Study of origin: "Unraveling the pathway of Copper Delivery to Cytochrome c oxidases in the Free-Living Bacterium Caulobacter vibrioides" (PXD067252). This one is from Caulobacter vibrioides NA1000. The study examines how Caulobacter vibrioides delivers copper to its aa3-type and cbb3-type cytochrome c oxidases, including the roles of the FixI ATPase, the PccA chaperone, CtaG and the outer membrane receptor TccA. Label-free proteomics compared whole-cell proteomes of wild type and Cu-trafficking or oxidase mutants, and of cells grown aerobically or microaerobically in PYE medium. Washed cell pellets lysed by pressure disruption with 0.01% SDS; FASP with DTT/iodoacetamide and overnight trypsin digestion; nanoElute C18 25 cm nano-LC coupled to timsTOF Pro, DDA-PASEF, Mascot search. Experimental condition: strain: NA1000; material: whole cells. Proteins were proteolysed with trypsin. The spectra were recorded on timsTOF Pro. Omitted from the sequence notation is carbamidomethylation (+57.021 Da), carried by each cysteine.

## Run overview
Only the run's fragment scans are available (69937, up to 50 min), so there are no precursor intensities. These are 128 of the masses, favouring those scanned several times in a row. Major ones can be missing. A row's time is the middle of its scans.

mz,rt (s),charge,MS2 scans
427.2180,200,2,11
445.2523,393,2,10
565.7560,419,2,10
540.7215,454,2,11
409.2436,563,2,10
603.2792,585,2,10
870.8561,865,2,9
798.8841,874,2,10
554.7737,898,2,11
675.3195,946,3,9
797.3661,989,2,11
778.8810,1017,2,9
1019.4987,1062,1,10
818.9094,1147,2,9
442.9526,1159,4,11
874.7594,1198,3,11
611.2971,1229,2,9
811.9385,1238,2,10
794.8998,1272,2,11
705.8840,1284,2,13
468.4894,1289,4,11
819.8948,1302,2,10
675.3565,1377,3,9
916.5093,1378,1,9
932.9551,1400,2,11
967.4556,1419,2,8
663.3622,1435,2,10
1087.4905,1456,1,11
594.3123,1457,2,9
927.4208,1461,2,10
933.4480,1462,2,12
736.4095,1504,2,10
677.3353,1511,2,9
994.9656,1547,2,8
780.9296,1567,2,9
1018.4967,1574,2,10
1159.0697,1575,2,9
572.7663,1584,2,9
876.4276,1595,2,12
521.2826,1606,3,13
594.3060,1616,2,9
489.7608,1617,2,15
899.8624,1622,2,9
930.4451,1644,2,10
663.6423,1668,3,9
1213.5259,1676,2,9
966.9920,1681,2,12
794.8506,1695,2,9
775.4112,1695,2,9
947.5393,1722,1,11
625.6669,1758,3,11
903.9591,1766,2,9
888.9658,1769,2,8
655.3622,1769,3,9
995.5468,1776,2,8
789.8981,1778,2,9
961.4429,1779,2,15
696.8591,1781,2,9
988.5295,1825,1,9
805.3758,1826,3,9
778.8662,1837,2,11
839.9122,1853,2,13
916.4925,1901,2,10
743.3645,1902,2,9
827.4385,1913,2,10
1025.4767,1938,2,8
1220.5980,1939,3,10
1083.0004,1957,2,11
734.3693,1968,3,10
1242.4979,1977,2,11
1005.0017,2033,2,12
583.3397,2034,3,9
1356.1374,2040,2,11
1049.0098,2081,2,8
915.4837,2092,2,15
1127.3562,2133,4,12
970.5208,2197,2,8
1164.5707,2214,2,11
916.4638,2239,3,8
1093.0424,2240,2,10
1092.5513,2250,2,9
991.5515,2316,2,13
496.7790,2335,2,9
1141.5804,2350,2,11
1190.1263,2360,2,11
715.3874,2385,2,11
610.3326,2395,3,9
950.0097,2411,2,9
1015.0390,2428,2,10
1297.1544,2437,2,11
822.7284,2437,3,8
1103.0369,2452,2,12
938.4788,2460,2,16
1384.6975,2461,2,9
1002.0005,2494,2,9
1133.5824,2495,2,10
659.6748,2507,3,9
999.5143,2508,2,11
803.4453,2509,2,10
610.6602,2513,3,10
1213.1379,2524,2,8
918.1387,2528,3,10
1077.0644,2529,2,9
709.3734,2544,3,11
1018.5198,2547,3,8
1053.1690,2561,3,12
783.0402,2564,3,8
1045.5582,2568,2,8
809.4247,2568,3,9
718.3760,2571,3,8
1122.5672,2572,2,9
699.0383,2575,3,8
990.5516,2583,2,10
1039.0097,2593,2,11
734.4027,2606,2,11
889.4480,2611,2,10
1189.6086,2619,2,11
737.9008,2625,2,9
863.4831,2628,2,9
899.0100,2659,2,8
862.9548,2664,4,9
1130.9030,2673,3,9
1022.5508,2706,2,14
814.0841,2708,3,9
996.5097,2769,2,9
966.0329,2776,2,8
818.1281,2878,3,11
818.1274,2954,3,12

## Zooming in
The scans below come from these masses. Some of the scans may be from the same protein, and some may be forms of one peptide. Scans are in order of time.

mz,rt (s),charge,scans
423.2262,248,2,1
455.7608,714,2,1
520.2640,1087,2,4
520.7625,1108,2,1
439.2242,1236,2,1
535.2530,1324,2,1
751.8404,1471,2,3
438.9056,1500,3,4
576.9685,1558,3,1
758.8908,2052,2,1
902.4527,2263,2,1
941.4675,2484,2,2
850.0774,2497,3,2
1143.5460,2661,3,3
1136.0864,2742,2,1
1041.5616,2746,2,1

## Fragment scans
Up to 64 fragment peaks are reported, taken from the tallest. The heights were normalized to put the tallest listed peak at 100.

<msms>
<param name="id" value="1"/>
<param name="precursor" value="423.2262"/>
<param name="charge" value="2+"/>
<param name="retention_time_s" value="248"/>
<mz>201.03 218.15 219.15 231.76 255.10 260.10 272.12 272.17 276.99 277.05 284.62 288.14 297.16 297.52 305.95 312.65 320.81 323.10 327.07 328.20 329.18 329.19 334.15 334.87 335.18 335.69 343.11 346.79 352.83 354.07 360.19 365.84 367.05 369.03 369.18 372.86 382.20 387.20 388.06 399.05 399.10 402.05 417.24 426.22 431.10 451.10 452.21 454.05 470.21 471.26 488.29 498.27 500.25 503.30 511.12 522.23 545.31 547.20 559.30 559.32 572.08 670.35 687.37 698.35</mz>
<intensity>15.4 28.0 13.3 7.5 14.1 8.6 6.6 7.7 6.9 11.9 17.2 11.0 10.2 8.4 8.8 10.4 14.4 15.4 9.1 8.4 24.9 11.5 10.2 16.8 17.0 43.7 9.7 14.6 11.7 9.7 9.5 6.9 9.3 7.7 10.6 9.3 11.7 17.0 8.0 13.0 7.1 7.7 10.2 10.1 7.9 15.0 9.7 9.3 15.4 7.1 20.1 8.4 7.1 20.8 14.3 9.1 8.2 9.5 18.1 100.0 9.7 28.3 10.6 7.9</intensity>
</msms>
Peak labels: y2 at 218.15 | y4 at 417.24 | y5 at 488.29 | y6 at 559.32 | y7 at 687.37 | b6 at 500.25 | y3-H2O at 328.20 | y3-NH3 at 329.18 | y5-NH3 at 471.26 | y7-NH3 at 670.35
Best hit: ASQAAAQAK [almost certain]
From: Uncharacterized protein (CCNA_03297, A0A0H3CCY1)

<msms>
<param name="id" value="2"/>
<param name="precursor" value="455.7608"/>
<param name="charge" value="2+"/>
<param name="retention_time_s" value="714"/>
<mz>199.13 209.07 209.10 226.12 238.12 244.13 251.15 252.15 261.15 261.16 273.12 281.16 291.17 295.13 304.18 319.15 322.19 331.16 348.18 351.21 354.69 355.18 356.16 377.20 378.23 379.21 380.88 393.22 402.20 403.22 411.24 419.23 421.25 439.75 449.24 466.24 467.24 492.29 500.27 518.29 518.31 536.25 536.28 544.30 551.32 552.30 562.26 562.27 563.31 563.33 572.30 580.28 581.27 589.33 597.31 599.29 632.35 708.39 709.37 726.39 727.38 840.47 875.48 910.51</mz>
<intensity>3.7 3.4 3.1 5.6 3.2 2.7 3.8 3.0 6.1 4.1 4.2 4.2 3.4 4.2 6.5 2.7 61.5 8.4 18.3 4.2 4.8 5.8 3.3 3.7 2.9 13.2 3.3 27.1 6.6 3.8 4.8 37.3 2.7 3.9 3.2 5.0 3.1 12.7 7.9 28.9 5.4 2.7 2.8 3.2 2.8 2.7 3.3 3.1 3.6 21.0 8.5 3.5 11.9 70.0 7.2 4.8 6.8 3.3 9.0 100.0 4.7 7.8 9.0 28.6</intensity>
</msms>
Peak labels: y2 at 261.16 | y3 at 348.18 | y4 at 419.23 | y5 at 518.29 | y6 at 589.33 | y7 at 726.39 | b3 at 322.19 | b4 at 393.22 | b5 at 492.29 | b6 at 563.33 | y2-NH3 at 244.13 | y3-NH3 at 331.16 | y4-NH3 at 402.20 | y6-NH3 at 572.30 | y7-NH3 at 709.37 | y7-H2O++ at 354.69 | y7-NH3++ at 355.18 | y8-H2O++ at 411.24 | b3-H2O at 304.18 | b7-H2O at 632.35 | p at 910.51 | HA internal at 209.10 | LH internal at 251.15 | ASN internal at 273.12 | HAVA internal at 379.21 | LHAV internal at 421.25
Best hit: ALHAVASNK [almost certain]
From: Uncharacterized protein (CCNA_03297, A0A0H3CCY1)

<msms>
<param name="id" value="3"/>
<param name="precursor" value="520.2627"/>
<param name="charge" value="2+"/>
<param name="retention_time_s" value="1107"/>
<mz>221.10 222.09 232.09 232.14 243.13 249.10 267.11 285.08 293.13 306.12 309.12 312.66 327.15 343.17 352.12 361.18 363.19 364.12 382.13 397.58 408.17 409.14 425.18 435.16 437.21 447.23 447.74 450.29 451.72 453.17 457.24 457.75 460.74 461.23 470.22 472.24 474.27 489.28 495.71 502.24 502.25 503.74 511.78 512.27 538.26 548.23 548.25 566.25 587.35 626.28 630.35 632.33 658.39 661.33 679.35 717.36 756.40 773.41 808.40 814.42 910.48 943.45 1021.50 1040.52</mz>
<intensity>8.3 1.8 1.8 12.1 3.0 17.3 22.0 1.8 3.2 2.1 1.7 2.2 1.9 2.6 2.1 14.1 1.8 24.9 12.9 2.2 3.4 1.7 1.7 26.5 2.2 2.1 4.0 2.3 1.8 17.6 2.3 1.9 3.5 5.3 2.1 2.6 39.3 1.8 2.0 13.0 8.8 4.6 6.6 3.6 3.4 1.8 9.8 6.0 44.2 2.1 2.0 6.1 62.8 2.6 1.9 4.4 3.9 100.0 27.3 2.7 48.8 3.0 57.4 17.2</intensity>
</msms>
Peak labels: y2 at 232.14 | y3 at 361.18 | y4 at 474.27 | y5 at 587.35 | y6 at 658.39 | y7 at 773.41 | y8 at 910.48 | b2 at 267.11 | b3 at 382.13 | b4 at 453.17 | b5 at 566.25 | b7 at 808.40 | y3-H2O at 343.17 | y4-NH3 at 457.24 | y7-NH3 at 756.40 | y8-NH3++ at 447.23 | b2-H2O at 249.10 | b3-H2O at 364.12 | b4-H2O at 435.16 | b5-H2O at 548.25 | b6-H2O at 661.33 | a4 at 425.18 | a5 at 538.26 | IE internal at 243.13
Best hit: EHDALIEGR [almost certain]
From: Uncharacterized protein (CCNA_03297, A0A0H3CCY1)

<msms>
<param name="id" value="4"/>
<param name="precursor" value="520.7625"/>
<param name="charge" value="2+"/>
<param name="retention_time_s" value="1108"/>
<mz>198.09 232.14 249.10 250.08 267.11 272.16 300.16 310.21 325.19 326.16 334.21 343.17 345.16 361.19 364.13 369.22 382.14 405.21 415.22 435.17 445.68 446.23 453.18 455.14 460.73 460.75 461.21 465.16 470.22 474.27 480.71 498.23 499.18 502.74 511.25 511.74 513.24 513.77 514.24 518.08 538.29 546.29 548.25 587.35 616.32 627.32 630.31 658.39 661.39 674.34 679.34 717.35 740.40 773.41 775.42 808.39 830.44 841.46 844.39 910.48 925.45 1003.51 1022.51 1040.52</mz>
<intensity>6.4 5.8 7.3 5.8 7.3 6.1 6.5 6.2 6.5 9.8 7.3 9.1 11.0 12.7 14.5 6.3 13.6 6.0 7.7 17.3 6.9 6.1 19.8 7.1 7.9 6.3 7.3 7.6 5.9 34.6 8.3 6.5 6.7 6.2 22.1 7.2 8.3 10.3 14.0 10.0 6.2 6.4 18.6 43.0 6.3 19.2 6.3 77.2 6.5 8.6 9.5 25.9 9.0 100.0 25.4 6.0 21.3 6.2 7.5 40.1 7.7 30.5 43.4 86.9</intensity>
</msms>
Peak labels: y2 at 232.14 | y3 at 361.19 | y4 at 474.27 | y5 at 587.35 | y6 at 658.39 | y7 at 773.41 | y8 at 910.48 | b2 at 267.11 | b3 at 382.14 | b4 at 453.18 | b6 at 679.34 | b7 at 808.39 | y3-H2O at 343.17 | b2-H2O at 249.10 | b3-H2O at 364.13 | b4-H2O at 435.17 | b5-H2O at 548.25 | p-H2O++ at 511.25 | p-NH3++ at 511.74
Best hit: EHDALIEGR with an M+1 precursor [almost certain]
From: Uncharacterized protein (CCNA_03297, A0A0H3CCY1)

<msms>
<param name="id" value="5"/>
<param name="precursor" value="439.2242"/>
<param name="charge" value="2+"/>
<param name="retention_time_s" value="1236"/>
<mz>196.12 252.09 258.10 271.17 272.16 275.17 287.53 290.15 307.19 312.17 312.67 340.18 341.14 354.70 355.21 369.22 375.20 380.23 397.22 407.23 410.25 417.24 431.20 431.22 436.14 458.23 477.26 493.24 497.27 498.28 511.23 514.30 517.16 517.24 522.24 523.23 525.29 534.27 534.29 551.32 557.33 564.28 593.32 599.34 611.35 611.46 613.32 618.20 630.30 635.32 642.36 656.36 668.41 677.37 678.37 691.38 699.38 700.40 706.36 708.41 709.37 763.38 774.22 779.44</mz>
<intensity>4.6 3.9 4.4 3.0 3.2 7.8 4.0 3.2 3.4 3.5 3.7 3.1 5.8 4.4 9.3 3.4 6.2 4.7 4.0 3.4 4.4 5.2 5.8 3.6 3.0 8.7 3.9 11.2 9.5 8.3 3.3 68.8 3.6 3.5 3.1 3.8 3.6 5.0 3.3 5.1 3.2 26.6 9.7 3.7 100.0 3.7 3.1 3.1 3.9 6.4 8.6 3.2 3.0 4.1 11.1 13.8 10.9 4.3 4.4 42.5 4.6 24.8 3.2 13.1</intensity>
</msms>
Peak labels: y3 at 275.17 | y5 at 493.24 | y6 at 564.28 | y7 at 677.37
Best hit: AELASMAGK [highly likely]
From: N-succinylglutamate 5-semialdehyde dehydrogenase 2 (astD2, Q9A7W2)

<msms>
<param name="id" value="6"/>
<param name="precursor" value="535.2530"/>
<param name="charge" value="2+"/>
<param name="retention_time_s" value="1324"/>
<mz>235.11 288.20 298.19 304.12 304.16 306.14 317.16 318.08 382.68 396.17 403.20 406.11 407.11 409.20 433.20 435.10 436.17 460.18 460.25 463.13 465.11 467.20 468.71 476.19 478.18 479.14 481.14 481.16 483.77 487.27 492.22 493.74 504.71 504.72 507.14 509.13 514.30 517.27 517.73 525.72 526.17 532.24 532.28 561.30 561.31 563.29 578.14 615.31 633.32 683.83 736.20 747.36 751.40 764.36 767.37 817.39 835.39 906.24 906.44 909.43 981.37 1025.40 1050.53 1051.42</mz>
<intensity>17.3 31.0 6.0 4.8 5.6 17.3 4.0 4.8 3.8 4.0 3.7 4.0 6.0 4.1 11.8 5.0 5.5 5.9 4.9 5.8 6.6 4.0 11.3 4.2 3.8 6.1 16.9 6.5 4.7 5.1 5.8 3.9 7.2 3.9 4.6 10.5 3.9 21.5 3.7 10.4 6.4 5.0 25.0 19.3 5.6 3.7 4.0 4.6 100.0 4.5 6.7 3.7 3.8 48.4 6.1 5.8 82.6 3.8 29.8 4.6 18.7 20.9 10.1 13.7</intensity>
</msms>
Peak labels: y2 at 304.16 | y3 at 433.20 | y4 at 532.28 | y5 at 633.32 | y5++ at 317.16 | y6 at 764.36 | y6++ at 382.68 | y7 at 835.39 | y8 at 906.44 | b2 at 235.11 | b3 at 306.14 | y5-H2O at 615.31 | y7-H2O at 817.39 | y7-H2O++ at 409.20 | AMTV internal at 403.20
Best hit: YAAMTVEER [almost certain]
From: Uncharacterized protein (CCNA_03297, A0A0H3CCY1)

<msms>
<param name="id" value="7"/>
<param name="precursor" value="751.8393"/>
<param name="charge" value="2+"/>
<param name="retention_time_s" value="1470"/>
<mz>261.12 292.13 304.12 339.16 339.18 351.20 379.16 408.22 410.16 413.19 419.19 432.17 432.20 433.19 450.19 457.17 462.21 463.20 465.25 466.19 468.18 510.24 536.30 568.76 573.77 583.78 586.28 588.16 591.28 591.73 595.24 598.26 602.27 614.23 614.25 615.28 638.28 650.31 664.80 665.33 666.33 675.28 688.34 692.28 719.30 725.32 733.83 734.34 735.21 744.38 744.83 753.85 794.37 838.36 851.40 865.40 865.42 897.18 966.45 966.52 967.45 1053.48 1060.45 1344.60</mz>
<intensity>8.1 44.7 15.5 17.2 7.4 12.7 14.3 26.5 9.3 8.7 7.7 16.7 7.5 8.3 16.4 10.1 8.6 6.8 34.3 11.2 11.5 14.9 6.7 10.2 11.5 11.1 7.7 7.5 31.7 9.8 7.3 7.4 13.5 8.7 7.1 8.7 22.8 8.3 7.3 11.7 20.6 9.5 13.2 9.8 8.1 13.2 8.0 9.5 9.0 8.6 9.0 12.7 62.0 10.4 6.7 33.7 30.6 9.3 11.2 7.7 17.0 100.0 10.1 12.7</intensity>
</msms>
Peak labels: y3 at 351.20 | y4 at 408.22 | y5 at 465.25 | y7 at 665.33 | y8 at 794.37 | y9 at 865.40 | y10 at 966.45 | y11 at 1053.48 | y12++ at 591.28 | y13 at 1344.60 | b4 at 450.19 | b6 at 638.28 | b8 at 838.36 | b7-NH3 at 692.28 | YQ internal at 292.13 | SYQ internal at 379.16
Best hit: ASYQSTAEEAGGFGK [almost certain]
From: Uncharacterized protein (CCNA_03297, A0A0H3CCY1)

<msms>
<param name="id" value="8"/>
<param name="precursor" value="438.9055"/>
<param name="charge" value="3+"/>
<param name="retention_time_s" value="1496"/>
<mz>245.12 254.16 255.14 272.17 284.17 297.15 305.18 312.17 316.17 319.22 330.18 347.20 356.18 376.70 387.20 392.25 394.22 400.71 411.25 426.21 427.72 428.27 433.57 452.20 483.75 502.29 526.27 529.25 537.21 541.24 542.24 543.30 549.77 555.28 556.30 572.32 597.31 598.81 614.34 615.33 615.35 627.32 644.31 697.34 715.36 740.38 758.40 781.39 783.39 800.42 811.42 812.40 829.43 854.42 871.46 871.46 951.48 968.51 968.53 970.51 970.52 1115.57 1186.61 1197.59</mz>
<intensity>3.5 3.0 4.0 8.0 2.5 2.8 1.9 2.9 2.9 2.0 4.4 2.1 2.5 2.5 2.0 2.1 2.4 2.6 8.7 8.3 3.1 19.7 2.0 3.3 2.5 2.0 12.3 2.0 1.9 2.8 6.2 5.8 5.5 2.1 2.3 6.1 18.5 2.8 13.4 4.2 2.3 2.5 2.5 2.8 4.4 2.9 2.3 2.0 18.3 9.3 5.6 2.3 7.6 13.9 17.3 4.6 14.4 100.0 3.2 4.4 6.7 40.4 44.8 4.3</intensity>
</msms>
Peak labels: y2 at 272.17 | y3 at 428.27 | y4 at 543.30 | y5 at 614.34 | y6 at 800.42 | y6++ at 400.71 | y7 at 871.46 | y8 at 968.51 | y9 at 1115.57 | y10 at 1186.61 | b3 at 347.20 | y2-NH3 at 255.14 | y3-NH3 at 411.25 | y4-NH3 at 526.27 | y5-NH3 at 597.31 | y6-NH3 at 783.39 | y7-NH3 at 854.42 | y8-NH3 at 951.48 | y9-NH3++ at 549.77 | b3-NH3 at 330.18 | AFP internal at 316.17 | AFPA internal at 387.20 | PAWA internal at 426.21 | WADR internal at 529.25 | PAWAD internal at 541.24 | PAWADR internal at 697.34
Best hit: KAFPAWADRPR [almost certain]
From: N-succinylglutamate 5-semialdehyde dehydrogenase 2 (astD2, Q9A7W2)

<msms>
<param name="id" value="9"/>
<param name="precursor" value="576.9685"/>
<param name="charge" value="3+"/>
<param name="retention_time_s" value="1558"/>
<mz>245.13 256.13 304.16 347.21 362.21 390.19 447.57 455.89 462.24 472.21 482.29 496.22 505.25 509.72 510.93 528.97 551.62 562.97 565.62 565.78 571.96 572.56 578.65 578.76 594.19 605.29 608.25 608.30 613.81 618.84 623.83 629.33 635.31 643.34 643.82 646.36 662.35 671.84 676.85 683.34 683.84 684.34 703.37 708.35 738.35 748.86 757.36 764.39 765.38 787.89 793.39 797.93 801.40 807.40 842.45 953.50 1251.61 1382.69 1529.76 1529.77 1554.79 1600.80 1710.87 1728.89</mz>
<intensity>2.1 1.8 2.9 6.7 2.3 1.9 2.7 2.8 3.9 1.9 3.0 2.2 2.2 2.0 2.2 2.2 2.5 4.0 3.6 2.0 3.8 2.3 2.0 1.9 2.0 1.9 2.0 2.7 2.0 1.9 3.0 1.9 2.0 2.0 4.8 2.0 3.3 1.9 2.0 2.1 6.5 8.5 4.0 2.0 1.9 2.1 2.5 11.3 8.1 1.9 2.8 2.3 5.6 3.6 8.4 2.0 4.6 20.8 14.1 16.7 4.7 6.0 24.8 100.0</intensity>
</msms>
Against scan 8, this peptide measures about 414.19 Da heavier. Recurring here: scan 8's b3. Shifted by that mass: that scan's y3 to 842.45 (y6 here), y8 to 1382.69 (y11 here), y9 to 1529.76 (y12 here), y10 to 1600.80 (y13 here).
Peak labels: y2 at 304.16 | y6 at 842.45 | y11 at 1382.69 | y12 at 1529.76 | y12++ at 765.38 | y13 at 1600.80 | b3 at 347.21 | b13 at 1554.79 | y11-NH3++ at 683.34 | b6-NH3 at 684.34 | p at 1728.89
Best hit: KAFPAWADRPREER [highly likely]
From: N-succinylglutamate 5-semialdehyde dehydrogenase 2 (astD2, Q9A7W2)

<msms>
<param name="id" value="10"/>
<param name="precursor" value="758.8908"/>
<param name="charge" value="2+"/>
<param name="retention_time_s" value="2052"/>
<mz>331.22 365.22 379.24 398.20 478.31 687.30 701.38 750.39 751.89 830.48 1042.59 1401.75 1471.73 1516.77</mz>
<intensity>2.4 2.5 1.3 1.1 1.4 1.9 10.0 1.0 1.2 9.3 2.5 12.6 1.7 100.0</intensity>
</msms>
Peak labels: y2 at 331.22 | y7 at 830.48 | y13 at 1401.75 | y13++ at 701.38 | b7 at 687.30 | p at 1516.77
Best hit: DGNATIDLSALDRR [about even]
From: Uncharacterized protein (CCNA_03297, A0A0H3CCY1), if the peptide is right

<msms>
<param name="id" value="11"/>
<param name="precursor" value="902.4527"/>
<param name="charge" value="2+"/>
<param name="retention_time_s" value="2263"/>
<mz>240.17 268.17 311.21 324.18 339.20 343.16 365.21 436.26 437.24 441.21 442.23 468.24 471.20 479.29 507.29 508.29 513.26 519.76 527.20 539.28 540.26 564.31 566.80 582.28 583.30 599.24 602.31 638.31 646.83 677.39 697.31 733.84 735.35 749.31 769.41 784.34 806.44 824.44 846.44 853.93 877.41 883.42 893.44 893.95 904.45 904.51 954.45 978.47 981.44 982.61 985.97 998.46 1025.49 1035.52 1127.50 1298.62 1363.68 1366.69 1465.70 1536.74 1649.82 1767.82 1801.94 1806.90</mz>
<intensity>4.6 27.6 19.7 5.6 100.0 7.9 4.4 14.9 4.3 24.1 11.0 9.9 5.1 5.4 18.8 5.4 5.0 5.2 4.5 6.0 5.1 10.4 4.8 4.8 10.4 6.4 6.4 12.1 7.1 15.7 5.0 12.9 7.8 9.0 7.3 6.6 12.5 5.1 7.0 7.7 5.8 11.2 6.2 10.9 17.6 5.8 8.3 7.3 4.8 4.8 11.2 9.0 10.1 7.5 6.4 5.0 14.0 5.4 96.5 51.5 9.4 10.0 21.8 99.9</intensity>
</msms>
Peak labels: y3 at 441.21 | y5 at 583.30 | y9 at 998.46 | y10 at 1127.50 | y14 at 1465.70 | y15 at 1536.74 | y16 at 1649.82 | y17++ at 853.93 | b3 at 268.17 | b4 at 339.20 | b5 at 436.26 | b6 at 507.29 | b7 at 564.31 | b8 at 677.39 | b9 at 806.44 | b11 at 1035.52 | b15 at 1363.68 | y9-NH3 at 981.44 | a3 at 240.17 | a4 at 311.21 | a6 at 479.29 | p-H2O++ at 893.44 | p-NH3++ at 893.95 | PAGIE internal at 468.24 | PAGIEN internal at 582.28
Best hit: PGLAPAGIENDSVAAYMK [almost certain]
From: Uncharacterized protein (CCNA_03297, A0A0H3CCY1)

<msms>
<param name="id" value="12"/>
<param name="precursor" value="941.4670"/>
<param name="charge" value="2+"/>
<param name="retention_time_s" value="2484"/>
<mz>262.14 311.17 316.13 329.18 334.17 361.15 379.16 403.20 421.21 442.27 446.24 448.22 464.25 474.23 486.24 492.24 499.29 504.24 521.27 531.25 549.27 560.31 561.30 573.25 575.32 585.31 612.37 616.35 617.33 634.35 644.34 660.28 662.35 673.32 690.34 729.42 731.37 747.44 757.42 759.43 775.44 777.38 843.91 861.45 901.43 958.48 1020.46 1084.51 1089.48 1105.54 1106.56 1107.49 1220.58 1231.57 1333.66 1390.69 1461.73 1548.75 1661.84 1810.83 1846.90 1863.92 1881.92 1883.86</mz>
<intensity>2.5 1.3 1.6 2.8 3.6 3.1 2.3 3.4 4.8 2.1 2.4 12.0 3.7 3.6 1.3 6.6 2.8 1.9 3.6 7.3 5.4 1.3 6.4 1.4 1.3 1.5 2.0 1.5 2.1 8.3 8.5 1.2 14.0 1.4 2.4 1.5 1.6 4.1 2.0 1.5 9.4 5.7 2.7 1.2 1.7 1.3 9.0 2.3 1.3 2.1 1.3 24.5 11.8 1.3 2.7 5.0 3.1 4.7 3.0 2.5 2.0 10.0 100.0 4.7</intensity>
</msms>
Peak labels: y2 at 262.14 | y3 at 448.22 | y4 at 561.30 | y5 at 690.34 | y6 at 777.38 | y8 at 1020.46 | y9 at 1107.49 | y10 at 1220.58 | y11 at 1333.66 | y12 at 1390.69 | y13 at 1461.73 | y13++ at 731.37 | y14 at 1548.75 | y15 at 1661.84 | b3 at 334.17 | b4 at 421.21 | b5 at 492.24 | b6 at 549.27 | b7 at 662.35 | b8 at 775.44 | b11 at 1105.54 | y5-NH3 at 673.32 | y9-H2O at 1089.48 | b4-H2O at 403.20 | b5-H2O at 474.23 | b6-H2O at 531.25 | b7-H2O at 644.34 | b8-H2O at 757.42 | b10-H2O at 958.48 | a5 at 464.25 | a6 at 521.27 | a7 at 634.35 | a8 at 747.44 | p at 1881.92 | GLSA internal at 329.18
Best hit: YGLSAGLISNESELWDK [almost certain]
From: N-succinylglutamate 5-semialdehyde dehydrogenase 2 (astD2, Q9A7W2)

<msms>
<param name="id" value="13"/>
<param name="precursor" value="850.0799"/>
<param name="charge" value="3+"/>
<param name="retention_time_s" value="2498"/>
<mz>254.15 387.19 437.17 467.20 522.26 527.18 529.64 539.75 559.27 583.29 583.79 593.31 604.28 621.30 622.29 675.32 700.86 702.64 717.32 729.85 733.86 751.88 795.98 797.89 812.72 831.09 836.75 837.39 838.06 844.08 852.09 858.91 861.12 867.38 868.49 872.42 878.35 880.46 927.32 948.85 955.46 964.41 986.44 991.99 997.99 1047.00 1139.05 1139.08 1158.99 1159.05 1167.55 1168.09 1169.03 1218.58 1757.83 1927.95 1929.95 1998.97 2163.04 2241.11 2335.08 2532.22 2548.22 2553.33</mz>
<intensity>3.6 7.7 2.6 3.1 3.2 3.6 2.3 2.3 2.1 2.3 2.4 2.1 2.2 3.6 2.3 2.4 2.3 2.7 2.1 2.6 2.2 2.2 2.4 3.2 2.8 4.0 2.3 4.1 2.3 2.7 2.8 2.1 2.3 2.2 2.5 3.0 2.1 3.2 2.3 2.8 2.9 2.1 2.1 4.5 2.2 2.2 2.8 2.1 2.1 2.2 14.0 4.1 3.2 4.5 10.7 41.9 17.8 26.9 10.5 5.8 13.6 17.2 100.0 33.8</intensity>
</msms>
Peak labels: y5 at 559.27 | y14++ at 733.86 | y15++ at 797.89 | y16 at 1757.83 | y18 at 1927.95 | y19 at 1998.97 | y21++ at 1139.05 | y22++ at 1167.55 | b4 at 387.19 | b6 at 621.30 | y18-H2O++ at 955.46 | y22-NH3++ at 1159.05 | b3-H2O at 254.15 | p-H2O+++ at 844.08 | p at 2548.22 | TGDY internal at 437.17
Best hit: LTGDYAGLYQAALDHLDTAGPEEK [highly likely]
From: Uncharacterized protein (CCNA_03297, A0A0H3CCY1)

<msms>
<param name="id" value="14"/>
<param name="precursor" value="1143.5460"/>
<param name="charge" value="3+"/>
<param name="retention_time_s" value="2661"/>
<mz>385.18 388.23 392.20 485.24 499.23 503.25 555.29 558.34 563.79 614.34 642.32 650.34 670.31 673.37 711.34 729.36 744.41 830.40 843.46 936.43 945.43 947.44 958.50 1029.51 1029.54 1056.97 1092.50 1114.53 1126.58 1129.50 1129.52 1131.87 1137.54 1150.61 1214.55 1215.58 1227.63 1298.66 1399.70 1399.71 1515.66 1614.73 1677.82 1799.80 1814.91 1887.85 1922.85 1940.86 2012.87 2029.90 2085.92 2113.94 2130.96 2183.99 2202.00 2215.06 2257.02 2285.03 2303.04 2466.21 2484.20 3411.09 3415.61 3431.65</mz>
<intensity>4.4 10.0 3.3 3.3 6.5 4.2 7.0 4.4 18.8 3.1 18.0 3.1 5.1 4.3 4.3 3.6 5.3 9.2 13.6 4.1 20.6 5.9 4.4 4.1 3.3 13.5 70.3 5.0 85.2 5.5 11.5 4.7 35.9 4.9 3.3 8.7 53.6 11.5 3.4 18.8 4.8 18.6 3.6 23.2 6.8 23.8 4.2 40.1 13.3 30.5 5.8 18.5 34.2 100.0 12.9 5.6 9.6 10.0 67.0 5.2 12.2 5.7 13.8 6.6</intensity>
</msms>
Peak labels: y4 at 388.23 | y6 at 558.34 | y7 at 673.37 | y8 at 744.41 | y9 at 843.46 | y10 at 958.50 | y11 at 1029.54 | y12 at 1126.58 | y12++ at 563.79 | y13 at 1227.63 | y14 at 1298.66 | y15 at 1399.71 | y19 at 1814.91 | y23 at 2215.06 | y26 at 2484.20 | b5 at 385.18 | b7 at 555.29 | b8 at 642.32 | b9 at 729.36 | b10 at 830.40 | b11 at 945.43 | b14 at 1214.55 | b17 at 1515.66 | b18 at 1614.73 | b20 at 1887.85 | b22 at 2029.90 | b23 at 2130.96 | b24 at 2202.00 | b25 at 2303.04 | y26-H2O at 2466.21 | b9-H2O at 711.34 | b21-H2O at 1940.86 | b22-NH3 at 2012.87 | b23-NH3 at 2113.94 | b24-H2O at 2183.99 | b25-H2O at 2285.03 | p-H2O+++ at 1137.54
Best hit: AGQGAGLSSTDPATGEDVWSAATATPADVADAVAAAR [almost certain]
From: N-succinylglutamate 5-semialdehyde dehydrogenase 2 (astD2, Q9A7W2)

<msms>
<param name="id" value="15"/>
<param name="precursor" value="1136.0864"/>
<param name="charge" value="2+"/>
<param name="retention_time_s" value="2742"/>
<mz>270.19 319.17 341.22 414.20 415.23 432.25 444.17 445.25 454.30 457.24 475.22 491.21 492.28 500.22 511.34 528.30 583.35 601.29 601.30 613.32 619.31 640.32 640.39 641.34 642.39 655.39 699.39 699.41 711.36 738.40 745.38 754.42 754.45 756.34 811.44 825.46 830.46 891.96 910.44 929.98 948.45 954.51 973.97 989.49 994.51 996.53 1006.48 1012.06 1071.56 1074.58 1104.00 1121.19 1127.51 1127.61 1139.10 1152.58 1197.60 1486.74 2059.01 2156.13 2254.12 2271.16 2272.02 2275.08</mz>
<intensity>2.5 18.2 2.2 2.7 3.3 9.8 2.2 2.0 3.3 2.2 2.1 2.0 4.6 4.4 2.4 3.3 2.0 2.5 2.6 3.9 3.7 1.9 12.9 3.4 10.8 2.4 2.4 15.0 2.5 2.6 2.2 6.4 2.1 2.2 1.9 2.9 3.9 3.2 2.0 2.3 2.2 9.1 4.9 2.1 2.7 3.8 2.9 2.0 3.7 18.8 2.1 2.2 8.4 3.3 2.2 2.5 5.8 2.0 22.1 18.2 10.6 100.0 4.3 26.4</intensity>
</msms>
Peak labels: y3 at 319.17 | y4 at 432.25 | y6 at 642.39 | y7 at 699.41 | y8 at 830.46 | y10 at 1074.58 | y19 at 2059.01 | b5 at 454.30 | b6 at 640.39 | b7 at 754.42 | b8 at 825.46 | b9 at 954.51 | b11 at 1197.60 | y4-NH3 at 415.23 | p at 2271.16 | VIGA internal at 341.22 | AENE internal at 444.17
Best hit: LVIGAWNAENEPFMGPLISGR [almost certain]
From: N-succinylglutamate 5-semialdehyde dehydrogenase 2 (astD2, Q9A7W2)

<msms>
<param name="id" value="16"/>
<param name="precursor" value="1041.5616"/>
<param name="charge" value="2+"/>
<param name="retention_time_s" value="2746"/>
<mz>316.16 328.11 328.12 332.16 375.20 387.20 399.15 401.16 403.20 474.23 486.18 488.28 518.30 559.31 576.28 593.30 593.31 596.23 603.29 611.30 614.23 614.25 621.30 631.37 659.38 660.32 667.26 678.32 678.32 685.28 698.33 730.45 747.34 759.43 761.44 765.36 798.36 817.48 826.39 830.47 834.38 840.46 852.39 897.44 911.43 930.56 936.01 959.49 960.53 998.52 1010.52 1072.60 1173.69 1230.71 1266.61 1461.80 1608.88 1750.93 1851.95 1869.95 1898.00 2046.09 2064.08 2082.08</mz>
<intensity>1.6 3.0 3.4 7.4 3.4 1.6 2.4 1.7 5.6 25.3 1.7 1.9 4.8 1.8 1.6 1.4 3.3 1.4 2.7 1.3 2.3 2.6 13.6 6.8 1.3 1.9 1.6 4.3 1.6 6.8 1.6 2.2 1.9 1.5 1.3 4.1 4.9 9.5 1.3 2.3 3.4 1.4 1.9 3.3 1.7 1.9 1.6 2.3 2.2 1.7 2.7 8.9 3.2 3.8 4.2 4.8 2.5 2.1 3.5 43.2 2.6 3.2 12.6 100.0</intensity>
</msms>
Peak labels: y3 at 375.20 | y4 at 488.28 | y5 at 559.31 | y7 at 759.43 | y8 at 830.47 | y10 at 1072.60 | y19 at 1869.95 | b6 at 611.30 | b7 at 698.33 | b9 at 826.39 | b10 at 897.44 | b11 at 1010.52 | y19-H2O at 1851.95 | b6-H2O at 593.30 | PDD internal at 328.12 | PDDA internal at 399.15 | PDDAS internal at 486.18
Best hit: IVPDDASGAAIIEATVALAER [almost certain]
From: N-succinylglutamate 5-semialdehyde dehydrogenase 2 (astD2, Q9A7W2)

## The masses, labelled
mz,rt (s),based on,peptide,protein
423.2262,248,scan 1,ASQAAAQAK,Uncharacterized protein (A0A0H3CCY1)
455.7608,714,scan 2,ALHAVASNK,Uncharacterized protein (A0A0H3CCY1)
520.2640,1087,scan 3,EHDALIEGR,Uncharacterized protein (A0A0H3CCY1)
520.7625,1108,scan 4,EHDALIEGR with an M+1 precursor,Uncharacterized protein (A0A0H3CCY1)
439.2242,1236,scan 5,AELASMAGK,astD2
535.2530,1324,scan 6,YAAMTVEER,Uncharacterized protein (A0A0H3CCY1)
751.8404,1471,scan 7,ASYQSTAEEAGGFGK,Uncharacterized protein (A0A0H3CCY1)
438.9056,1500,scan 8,KAFPAWADRPR,astD2
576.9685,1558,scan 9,KAFPAWADRPREER,astD2
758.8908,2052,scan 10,DGNATIDLSALDRR (uncertain),"Uncharacterized protein (A0A0H3CCY1), if the peptide is right"
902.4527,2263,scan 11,PGLAPAGIENDSVAAYMK,Uncharacterized protein (A0A0H3CCY1)
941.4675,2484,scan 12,YGLSAGLISNESELWDK,astD2
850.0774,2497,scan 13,LTGDYAGLYQAALDHLDTAGPEEK,Uncharacterized protein (A0A0H3CCY1)
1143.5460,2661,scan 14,AGQGAGLSSTDPATGEDVWSAATATPADVADAVAAAR,astD2
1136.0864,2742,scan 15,LVIGAWNAENEPFMGPLISGR,astD2
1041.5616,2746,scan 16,IVPDDASGAAIIEATVALAER,astD2

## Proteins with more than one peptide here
- Scans 1, 2, 3, 4, 6, 7, 11 and 13: 7 peptides of Uncharacterized protein (CCNA_03297, A0A0H3CCY1). These scans cover residues 25-33, 107-115, 148-171, 179-187, 194-211, 300-314 and 320-328 of its 371 residues. Scan 10 may belong here too.
- Scans 5, 8, 9, 12, 14, 15 and 16: 7 peptides of N-succinylglutamate 5-semialdehyde dehydrogenase 2 (astD2, Q9A7W2). These scans cover residues 13-63, 98-106, 286-327 and 400-416 of its 485 residues.